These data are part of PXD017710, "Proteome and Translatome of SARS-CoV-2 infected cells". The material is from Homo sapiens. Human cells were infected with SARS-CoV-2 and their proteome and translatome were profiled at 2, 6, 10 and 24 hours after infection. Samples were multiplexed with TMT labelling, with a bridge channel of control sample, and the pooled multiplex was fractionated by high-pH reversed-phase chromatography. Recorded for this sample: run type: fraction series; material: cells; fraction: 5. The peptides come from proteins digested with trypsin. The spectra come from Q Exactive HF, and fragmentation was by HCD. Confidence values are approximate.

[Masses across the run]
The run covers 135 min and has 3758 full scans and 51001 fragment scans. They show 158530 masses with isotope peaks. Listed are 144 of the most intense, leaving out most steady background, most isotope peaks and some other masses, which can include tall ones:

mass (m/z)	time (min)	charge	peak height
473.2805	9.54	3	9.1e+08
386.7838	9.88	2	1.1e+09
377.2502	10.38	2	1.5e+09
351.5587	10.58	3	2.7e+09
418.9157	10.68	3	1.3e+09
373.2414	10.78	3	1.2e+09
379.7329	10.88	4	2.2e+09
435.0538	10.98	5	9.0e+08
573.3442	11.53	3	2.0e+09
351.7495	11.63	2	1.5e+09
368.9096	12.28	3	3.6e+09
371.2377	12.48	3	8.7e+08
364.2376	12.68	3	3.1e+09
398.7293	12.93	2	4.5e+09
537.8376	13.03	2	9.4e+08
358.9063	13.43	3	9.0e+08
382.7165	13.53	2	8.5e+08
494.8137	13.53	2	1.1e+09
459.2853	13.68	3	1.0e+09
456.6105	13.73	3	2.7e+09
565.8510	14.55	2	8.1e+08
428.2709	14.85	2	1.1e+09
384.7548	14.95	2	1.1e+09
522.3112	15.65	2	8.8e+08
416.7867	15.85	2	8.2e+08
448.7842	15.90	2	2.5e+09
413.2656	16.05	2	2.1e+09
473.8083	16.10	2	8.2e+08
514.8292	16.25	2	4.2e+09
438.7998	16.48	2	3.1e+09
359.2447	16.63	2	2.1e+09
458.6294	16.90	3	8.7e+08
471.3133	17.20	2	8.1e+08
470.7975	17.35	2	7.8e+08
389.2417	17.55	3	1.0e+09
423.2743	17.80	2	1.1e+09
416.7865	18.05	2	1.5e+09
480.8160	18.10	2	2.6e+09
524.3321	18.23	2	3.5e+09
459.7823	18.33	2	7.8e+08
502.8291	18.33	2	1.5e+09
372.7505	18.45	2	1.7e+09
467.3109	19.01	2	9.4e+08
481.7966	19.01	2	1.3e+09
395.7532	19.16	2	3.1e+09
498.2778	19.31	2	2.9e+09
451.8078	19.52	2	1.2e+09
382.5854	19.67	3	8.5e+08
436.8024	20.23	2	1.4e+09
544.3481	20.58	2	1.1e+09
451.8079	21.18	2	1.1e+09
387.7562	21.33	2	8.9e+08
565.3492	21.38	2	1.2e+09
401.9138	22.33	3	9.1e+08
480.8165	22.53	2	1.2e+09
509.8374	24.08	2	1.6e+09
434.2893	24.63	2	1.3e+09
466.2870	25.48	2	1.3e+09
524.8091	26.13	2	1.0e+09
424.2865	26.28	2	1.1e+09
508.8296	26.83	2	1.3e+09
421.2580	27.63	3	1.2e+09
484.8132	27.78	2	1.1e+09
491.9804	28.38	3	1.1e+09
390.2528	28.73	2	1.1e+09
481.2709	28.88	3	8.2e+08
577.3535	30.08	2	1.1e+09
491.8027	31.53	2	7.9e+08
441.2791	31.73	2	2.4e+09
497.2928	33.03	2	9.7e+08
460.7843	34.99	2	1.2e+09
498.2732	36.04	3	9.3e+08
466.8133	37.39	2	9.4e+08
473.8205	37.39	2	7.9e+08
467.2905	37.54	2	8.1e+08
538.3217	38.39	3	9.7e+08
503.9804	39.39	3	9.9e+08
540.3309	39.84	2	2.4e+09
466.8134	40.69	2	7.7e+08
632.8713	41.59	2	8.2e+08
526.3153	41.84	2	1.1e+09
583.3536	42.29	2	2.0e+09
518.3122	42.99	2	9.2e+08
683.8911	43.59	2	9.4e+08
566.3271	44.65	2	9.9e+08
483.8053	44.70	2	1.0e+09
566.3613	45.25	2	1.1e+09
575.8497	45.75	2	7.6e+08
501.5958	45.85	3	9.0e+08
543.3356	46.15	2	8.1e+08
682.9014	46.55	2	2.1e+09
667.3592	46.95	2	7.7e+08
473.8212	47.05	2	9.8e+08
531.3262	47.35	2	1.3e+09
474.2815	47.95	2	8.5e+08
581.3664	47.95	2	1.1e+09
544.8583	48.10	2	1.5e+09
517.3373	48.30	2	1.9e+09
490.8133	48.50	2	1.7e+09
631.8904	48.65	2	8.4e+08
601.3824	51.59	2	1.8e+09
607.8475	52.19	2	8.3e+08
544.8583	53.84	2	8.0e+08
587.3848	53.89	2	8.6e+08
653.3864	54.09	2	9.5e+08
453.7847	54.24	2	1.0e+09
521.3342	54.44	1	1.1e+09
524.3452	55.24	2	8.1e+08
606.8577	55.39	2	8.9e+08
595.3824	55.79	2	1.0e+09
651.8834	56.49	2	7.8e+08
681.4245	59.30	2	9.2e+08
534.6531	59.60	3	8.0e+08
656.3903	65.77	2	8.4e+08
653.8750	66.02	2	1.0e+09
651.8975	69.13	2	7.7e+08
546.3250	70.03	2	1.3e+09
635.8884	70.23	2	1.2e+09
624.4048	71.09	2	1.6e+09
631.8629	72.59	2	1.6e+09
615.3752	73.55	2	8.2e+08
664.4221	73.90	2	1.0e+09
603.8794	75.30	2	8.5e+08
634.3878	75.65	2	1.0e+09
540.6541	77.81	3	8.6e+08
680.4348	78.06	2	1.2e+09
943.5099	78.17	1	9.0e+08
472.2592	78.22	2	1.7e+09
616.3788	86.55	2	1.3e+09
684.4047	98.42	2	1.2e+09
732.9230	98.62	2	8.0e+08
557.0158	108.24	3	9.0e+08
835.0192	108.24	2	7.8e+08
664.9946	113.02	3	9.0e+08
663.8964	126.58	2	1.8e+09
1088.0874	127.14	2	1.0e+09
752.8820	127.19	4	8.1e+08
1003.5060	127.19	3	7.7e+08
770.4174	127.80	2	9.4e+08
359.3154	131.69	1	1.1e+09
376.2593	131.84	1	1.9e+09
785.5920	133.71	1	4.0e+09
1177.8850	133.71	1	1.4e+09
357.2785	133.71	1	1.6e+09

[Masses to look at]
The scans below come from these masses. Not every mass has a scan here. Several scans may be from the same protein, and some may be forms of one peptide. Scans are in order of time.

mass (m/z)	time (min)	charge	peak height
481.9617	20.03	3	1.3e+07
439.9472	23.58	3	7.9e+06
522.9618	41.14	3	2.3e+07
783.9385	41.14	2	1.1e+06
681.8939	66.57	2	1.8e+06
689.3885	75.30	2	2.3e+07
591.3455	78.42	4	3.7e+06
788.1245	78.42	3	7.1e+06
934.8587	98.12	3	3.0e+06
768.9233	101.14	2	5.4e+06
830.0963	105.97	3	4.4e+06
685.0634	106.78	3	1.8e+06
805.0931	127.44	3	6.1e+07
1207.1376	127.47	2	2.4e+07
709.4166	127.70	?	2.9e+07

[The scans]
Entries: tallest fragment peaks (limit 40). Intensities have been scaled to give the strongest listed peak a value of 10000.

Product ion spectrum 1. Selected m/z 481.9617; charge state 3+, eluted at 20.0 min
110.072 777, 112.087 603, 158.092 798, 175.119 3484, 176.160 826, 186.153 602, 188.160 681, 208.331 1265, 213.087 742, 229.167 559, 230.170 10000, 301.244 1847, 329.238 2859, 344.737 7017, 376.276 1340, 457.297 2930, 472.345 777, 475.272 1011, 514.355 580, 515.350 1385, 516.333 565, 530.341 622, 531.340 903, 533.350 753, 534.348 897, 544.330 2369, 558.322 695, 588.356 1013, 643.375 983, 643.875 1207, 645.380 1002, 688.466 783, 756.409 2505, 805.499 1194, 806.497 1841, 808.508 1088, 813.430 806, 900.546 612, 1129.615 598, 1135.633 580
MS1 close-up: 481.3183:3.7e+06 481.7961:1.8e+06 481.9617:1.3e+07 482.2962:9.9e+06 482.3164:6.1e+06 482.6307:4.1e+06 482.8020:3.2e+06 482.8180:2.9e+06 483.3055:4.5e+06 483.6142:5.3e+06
Proposed peptide: (tmt)-VQSPDGVK(tmt)R
Posterior probability: 0.99
Source protein: Nuclear protein localization protein 4 homolog (NPLOC4, Q8TAT6)
Annotation: 112.087 (imm R-NH3), 158.092 (y1-NH3), 175.119 (y1), 213.087 (internal PD), 230.170 (cleaved tag), 301.244 (a1), 329.238 (b1), 344.737 (y4²⁺), 457.297 (b2), 514.355 (internal GVK(tmt)), 515.350 (y2-NH3), 516.333 (a3), 544.330 (b3), 558.322 (y8²⁺), 688.466 (y4), 756.409 (b5), 813.430 (b6), 900.546 (y6)

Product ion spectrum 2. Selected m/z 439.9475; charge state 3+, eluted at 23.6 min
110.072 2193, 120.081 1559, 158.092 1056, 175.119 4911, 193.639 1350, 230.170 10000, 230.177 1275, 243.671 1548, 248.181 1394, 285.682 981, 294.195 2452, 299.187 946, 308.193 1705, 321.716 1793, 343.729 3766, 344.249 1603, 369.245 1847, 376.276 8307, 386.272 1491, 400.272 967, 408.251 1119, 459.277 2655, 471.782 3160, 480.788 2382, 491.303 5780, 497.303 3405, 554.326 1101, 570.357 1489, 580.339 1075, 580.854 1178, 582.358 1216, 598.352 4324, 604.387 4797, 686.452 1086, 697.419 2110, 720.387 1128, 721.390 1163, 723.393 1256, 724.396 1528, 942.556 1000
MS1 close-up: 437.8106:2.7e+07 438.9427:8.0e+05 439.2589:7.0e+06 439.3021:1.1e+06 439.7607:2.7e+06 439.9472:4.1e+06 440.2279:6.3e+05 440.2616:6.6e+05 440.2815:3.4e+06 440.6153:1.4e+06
Proposed peptide: (tmt)-RQTVLDK(tmt)
Posterior probability: 0.99
Source protein: Vacuolar protein sorting-associated protein 37A (VPS37A, Q8NEZ2)
Annotation: 193.639 (b1²⁺), 230.170 (cleaved tag), 299.187 (b3-H2O²⁺), 308.193 (b3²⁺), 376.276 (y1), 386.272 (b1), 471.782 (b6²⁺), 491.303 (y2), 497.303 (b2-NH3), 598.352 (b3-NH3), 604.387 (y3), 697.419 (b4-NH3), 942.556 (b6)

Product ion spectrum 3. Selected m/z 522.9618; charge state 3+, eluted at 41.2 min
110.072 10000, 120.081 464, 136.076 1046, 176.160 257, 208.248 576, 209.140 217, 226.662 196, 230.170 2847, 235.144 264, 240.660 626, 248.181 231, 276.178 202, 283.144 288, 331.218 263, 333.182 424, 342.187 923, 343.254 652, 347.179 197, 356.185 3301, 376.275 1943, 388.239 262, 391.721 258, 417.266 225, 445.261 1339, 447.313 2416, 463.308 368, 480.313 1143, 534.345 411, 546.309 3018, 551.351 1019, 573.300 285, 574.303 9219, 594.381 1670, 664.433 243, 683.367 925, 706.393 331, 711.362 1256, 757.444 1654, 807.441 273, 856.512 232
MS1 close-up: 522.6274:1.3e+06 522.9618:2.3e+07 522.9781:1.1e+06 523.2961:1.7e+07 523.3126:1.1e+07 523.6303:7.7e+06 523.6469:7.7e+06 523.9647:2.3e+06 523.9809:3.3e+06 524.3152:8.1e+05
Proposed peptide: (tmt)-TGGEHVYFAK(tmt)
Posterior probability: 0.99
Source protein: THO complex subunit 1 (THOC1, Q96FV9)
Annotation: 110.072 (imm H), 120.081 (imm F), 136.076 (imm Y), 230.170 (cleaved tag), 331.218 (b1), 347.179 (b5-H2O²⁺), 356.185 (b5²⁺), 376.275 (y1), 388.239 (b2), 417.266 (a3), 445.261 (b3), 447.313 (y2), 546.309 (a4), 574.303 (b4), 594.381 (y3), 683.367 (a5), 711.362 (b5), 757.444 (y4), 856.512 (y5)
Probable co-eluting peptide: (tmt)-IHALPTGDASK(tmt) (3+, m/z 523.31): 463.308 (y2), 480.313 (b2), 534.345 (y3), 551.351 (b3), 664.433 (b4), 706.393 (y5), 807.441 (y6)

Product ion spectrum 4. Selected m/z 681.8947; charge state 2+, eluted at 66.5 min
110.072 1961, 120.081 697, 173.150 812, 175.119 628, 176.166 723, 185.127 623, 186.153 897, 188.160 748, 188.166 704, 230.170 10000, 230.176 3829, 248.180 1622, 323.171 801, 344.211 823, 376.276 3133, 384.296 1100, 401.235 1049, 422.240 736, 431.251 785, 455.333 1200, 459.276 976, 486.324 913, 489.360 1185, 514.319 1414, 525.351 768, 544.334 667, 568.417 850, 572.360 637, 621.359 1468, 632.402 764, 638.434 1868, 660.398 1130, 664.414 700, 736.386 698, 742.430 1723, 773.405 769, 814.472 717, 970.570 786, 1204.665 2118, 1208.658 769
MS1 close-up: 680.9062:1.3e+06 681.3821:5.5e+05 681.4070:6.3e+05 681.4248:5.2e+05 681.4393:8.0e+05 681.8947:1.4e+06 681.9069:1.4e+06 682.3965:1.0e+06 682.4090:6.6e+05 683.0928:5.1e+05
Proposed peptide: (tmt)-NGLLDMNK(tmt)
Posterior probability: 0.99
Source protein: ERI1 exoribonuclease 3 (ERI3, O43414)
Annotation: 230.170 (cleaved tag), 344.211 (b1), 376.276 (y1), 401.235 (b2), 486.324 (a3), 514.319 (b3), 621.359 (y3), 736.386 (y4), 742.430 (b5)

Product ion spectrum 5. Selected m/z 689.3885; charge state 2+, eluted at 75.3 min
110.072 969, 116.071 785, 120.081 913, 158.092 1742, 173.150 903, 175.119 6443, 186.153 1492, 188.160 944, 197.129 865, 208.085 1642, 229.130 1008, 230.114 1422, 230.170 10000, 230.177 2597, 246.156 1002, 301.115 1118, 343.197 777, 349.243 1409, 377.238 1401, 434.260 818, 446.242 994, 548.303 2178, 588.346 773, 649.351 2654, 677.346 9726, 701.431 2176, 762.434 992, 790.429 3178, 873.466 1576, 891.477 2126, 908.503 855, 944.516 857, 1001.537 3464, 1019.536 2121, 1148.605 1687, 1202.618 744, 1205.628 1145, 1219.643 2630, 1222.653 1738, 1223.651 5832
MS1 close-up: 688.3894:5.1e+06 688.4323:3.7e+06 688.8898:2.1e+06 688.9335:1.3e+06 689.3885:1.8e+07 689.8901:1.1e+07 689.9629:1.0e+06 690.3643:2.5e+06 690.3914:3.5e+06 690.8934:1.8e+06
Proposed peptide: (tmt)-FGNEITQLAR
Posterior probability: 0.99
Source protein: Nuclear protein localization protein 4 homolog (NPLOC4, Q8TAT6)
Annotation: 120.081 (imm F), 158.092 (y1-NH3), 175.119 (y1), 229.130 (y2-NH3), 230.114 (internal TQ), 230.170 (cleaved tag), 246.156 (y2), 301.115 (internal GNE), 343.197 (internal ITQ), 349.243 (a1), 377.238 (b1), 434.260 (b2), 548.303 (b3), 588.346 (y5), 649.351 (a4), 677.346 (b4), 701.431 (y6), 762.434 (a5), 790.429 (b5), 873.466 (b6-H2O), 891.477 (b6), 944.516 (y8), 1001.537 (y9), 1019.536 (b7)

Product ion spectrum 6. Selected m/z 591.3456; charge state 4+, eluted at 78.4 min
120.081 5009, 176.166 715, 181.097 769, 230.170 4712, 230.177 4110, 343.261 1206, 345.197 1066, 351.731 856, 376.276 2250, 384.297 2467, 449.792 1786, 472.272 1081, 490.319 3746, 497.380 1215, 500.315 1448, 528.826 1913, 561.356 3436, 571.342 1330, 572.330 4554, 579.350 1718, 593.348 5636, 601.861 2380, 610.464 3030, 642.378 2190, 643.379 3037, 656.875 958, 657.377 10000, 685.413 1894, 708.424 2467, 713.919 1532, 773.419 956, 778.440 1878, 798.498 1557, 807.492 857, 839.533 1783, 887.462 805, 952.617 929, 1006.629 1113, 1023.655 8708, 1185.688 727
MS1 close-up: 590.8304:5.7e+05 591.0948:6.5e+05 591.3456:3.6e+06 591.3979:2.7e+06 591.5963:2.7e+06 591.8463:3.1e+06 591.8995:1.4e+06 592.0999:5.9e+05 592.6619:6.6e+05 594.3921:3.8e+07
Proposed peptide: (tmt)-DK(tmt)PVTGEQIEVFANK(tmt)
Posterior probability: 0.99
Source protein: THO complex subunit 1 (THOC1, Q96FV9)
Annotation: 120.081 (imm F), 230.170 (cleaved tag), 345.197 (b1), 351.731 (b2²⁺), 376.276 (y1), 449.792 (b4²⁺), 490.319 (y2), 500.315 (b5²⁺), 528.826 (b6²⁺), 561.356 (y3), 593.348 (b7²⁺), 657.377 (b8²⁺), 708.424 (y4), 713.919 (b9²⁺), 778.440 (b10²⁺), 807.492 (y5), 1185.688 (b7)

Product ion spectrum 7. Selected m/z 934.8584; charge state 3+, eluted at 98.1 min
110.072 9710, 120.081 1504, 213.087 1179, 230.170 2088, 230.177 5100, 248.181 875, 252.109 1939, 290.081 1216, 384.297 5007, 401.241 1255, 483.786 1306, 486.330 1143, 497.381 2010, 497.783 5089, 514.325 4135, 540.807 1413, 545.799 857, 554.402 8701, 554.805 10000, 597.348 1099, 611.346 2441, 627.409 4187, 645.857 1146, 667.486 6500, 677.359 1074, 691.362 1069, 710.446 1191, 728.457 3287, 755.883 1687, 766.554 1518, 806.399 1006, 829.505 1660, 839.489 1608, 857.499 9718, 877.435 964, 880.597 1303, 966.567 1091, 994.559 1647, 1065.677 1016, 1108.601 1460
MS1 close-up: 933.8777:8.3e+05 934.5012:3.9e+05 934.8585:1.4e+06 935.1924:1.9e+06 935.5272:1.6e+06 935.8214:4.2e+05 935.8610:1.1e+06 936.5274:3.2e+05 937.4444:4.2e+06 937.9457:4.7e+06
Proposed peptide: none found

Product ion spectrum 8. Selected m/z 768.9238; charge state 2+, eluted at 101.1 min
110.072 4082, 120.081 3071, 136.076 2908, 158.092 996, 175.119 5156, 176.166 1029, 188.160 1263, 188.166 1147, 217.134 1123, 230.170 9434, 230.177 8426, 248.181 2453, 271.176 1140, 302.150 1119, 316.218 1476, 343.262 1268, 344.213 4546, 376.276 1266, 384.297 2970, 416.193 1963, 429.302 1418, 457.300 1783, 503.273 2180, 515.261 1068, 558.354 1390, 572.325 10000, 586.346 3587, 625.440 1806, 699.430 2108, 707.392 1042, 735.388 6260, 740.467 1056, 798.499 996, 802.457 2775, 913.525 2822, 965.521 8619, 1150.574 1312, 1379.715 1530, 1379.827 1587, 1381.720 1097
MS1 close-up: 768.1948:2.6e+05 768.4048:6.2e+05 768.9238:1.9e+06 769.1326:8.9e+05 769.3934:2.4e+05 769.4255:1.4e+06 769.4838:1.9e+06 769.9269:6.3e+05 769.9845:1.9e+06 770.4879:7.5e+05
Proposed peptide: (tmt)-NLDYPFGNVLR
Posterior probability: 0.99
Source protein: N-acylethanolamine-hydrolyzing acid amidase (NAAA, Q02083)
Annotation: 120.081 (imm F), 136.076 (imm Y), 158.092 (y1-NH3), 175.119 (y1), 230.170 (cleaved tag), 271.176 (y2-NH3), 302.150 (internal PFG), 316.218 (a1), 344.213 (b1), 416.193 (internal PFGN), 429.302 (a2), 457.300 (b2), 515.261 (internal PFGNV), 572.325 (b3), 707.392 (a4), 735.388 (b4), 802.457 (y7), 965.521 (y8), 1150.574 (b8)

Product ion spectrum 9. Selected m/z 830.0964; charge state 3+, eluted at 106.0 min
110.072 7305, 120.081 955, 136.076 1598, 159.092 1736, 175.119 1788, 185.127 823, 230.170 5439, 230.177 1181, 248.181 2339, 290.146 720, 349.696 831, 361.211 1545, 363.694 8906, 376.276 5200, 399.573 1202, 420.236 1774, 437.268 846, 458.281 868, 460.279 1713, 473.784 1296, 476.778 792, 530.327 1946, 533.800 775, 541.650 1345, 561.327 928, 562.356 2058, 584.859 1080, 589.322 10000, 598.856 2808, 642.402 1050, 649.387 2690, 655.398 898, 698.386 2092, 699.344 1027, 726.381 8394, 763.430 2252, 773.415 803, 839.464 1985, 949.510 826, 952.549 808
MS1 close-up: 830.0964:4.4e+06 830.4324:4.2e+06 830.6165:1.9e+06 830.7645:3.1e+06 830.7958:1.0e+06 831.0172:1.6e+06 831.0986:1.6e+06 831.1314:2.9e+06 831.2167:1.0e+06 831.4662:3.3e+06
Proposed peptide: (tmt)-MVEHILNTEENWNSWK(tmt)
Posterior probability: 0.99
Source protein: THO complex subunit 1 (THOC1, Q96FV9)
Annotation: 110.072 (imm H), 159.092 (imm W), 230.170 (cleaved tag), 361.211 (b1), 363.694 (b4²⁺), 376.276 (y1), 420.236 (b5²⁺), 460.279 (b2), 476.778 (b6²⁺), 533.800 (b7²⁺), 561.327 (a3), 562.356 (y2), 589.322 (b3), 649.387 (y3), 698.386 (a4), 726.381 (b4), 763.430 (y4), 839.464 (b5), 949.510 (y5), 952.549 (b6)

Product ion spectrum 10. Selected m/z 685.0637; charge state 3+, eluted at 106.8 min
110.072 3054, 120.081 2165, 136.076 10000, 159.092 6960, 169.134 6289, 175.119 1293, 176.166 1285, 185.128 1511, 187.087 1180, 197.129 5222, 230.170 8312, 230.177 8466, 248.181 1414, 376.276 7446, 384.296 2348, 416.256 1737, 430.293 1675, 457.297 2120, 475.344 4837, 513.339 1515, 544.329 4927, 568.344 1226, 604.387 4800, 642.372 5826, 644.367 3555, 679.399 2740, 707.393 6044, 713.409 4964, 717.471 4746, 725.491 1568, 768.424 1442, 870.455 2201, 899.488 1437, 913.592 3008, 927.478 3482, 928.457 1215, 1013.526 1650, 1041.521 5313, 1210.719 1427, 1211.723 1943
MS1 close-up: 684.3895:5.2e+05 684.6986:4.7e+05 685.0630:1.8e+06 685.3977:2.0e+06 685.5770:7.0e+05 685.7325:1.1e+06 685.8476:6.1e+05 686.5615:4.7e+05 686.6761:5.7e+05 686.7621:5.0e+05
Proposed peptide: (tmt)-LNSYYGNVPVIEVK(tmt)
Posterior probability: 0.99
Source protein: Putative pre-mRNA-splicing factor ATP-dependent RNA helicase DHX32 (DHX32, Q7L7V1)
Annotation: 136.076 (imm Y), 169.134 (internal VP-CO), 197.129 (internal VP), 230.170 (cleaved tag), 376.276 (y1), 457.297 (b2), 475.344 (y2), 544.329 (b3), 604.387 (y3), 679.399 (a4), 707.393 (b4), 717.471 (y4), 870.455 (b5), 899.488 (a6), 913.592 (y6), 927.478 (b6), 1013.526 (a7), 1041.521 (b7)

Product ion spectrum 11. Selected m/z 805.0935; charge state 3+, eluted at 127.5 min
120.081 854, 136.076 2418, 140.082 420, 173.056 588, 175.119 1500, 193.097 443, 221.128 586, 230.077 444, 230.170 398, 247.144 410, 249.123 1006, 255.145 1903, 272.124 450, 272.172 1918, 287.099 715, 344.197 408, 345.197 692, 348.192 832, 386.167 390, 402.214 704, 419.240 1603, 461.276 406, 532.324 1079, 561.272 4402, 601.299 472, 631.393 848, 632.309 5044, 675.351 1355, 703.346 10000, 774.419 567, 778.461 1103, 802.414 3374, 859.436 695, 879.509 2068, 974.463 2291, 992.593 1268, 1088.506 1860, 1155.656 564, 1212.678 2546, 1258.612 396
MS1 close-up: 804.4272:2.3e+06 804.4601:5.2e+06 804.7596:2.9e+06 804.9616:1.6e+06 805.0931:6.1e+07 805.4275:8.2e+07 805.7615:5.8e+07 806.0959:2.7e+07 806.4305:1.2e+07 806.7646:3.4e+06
Proposed peptide: (tmt)-DTDAAVGDNIGYITFVLFPR
Posterior probability: 0.99
Source protein: Actin-related protein 2/3 complex subunit 2 (ARPC2, O15144)
Annotation: 120.081 (imm F), 136.076 (imm Y), 173.056 (internal GD), 175.119 (y1), 221.128 (internal TF-CO), 230.077 (internal DN), 230.170 (cleaved tag), 247.144 (internal FV), 249.123 (internal TF), 255.145 (y2-NH3), 272.124 (internal VGD), 272.172 (y2), 287.099 (internal GDN), 345.197 (b1), 348.192 (internal TFV), 386.167 (internal VGDN), 402.214 (y3-NH3), 419.240 (y3), 461.276 (internal ITFV), 532.324 (y4), 561.272 (b3), 631.393 (y5), 632.309 (b4), 675.351 (a5), 703.346 (b5), 774.419 (a6), 778.461 (y6), 802.414 (b6), 859.436 (b7), 879.509 (y7), 974.463 (b8), 992.593 (y8), 1088.506 (b9), 1155.656 (y9), 1212.678 (y10), 1258.612 (b11)

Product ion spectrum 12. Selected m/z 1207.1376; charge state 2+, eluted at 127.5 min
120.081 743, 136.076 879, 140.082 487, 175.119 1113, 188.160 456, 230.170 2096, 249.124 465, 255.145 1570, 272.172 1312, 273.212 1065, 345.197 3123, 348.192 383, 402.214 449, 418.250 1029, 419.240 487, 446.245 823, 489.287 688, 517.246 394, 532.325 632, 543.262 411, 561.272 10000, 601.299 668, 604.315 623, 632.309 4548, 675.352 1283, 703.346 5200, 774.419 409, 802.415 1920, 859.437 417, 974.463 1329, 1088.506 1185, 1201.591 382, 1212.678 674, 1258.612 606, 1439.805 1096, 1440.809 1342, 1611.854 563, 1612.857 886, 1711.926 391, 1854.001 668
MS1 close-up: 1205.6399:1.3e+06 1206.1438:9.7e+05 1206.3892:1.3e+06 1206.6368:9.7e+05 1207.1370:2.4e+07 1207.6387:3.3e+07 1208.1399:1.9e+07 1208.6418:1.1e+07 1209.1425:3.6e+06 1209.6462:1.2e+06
The same neutral mass as scan 11, in a different charge state and at about the same time. Recurring here: that scan's b8, b9, b11, y1, y2, y3, y4 and y10.
Proposed peptide: (tmt)-DTDAAVGDNIGYITFVLFPR
Posterior probability: 0.99
Source protein: Actin-related protein 2/3 complex subunit 2 (ARPC2, O15144)
Annotation: 120.081 (imm F), 136.076 (imm Y), 175.119 (y1), 230.170 (cleaved tag), 249.124 (internal TF), 255.145 (y2-NH3), 272.172 (y2), 345.197 (b1), 348.192 (internal TFV), 402.214 (y3-NH3), 418.250 (a2), 419.240 (y3), 446.245 (b2), 532.325 (y4), 543.262 (b3-H2O), 561.272 (b3), 604.315 (a4), 632.309 (b4), 675.352 (a5), 703.346 (b5), 774.419 (a6), 802.415 (b6), 859.437 (b7), 974.463 (b8), 1088.506 (b9), 1201.591 (b10), 1212.678 (y10), 1258.612 (b11), 1439.805 (y12), 1440.809 (y12 isotope), 1611.854 (y14), 1612.857 (y14 isotope)

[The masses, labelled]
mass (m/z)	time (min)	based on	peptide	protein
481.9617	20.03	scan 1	(tmt)-VQSPDGVK(tmt)R	NPLOC4
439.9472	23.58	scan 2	(tmt)-RQTVLDK(tmt)	VPS37A
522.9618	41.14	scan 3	(tmt)-TGGEHVYFAK(tmt)	THOC1
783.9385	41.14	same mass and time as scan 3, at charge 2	(tmt)-TGGEHVYFAK(tmt)	THOC1
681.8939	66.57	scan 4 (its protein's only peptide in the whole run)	(tmt)-NGLLDMNK(tmt)	ERI3 (rests on one peptide)
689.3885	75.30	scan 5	(tmt)-FGNEITQLAR	NPLOC4
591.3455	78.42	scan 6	(tmt)-DK(tmt)PVTGEQIEVFANK(tmt)	THOC1
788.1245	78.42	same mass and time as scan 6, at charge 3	(tmt)-DK(tmt)PVTGEQIEVFANK(tmt)	THOC1
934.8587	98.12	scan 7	unknown	-
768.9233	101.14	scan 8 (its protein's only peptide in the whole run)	(tmt)-NLDYPFGNVLR	NAAA (rests on one peptide)
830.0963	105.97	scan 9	(tmt)-MVEHILNTEENWNSWK(tmt)	THOC1
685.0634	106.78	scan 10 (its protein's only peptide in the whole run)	(tmt)-LNSYYGNVPVIEVK(tmt)	DHX32 (rests on one peptide)
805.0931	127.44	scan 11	(tmt)-DTDAAVGDNIGYITFVLFPR	ARPC2
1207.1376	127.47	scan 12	(tmt)-DTDAAVGDNIGYITFVLFPR	ARPC2
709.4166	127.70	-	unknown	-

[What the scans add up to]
- Scans 1 and 5: 2 peptides of Nuclear protein localization protein 4 homolog (NPLOC4, Q8TAT6). These scans cover residues 9-17 and 432-441 of its 608 residues.
- Scans 3, 6 and 9: 3 peptides of THO complex subunit 1 (THOC1, Q96FV9). These scans cover residues 291-300, 377-392 and 566-580 of its 657 residues.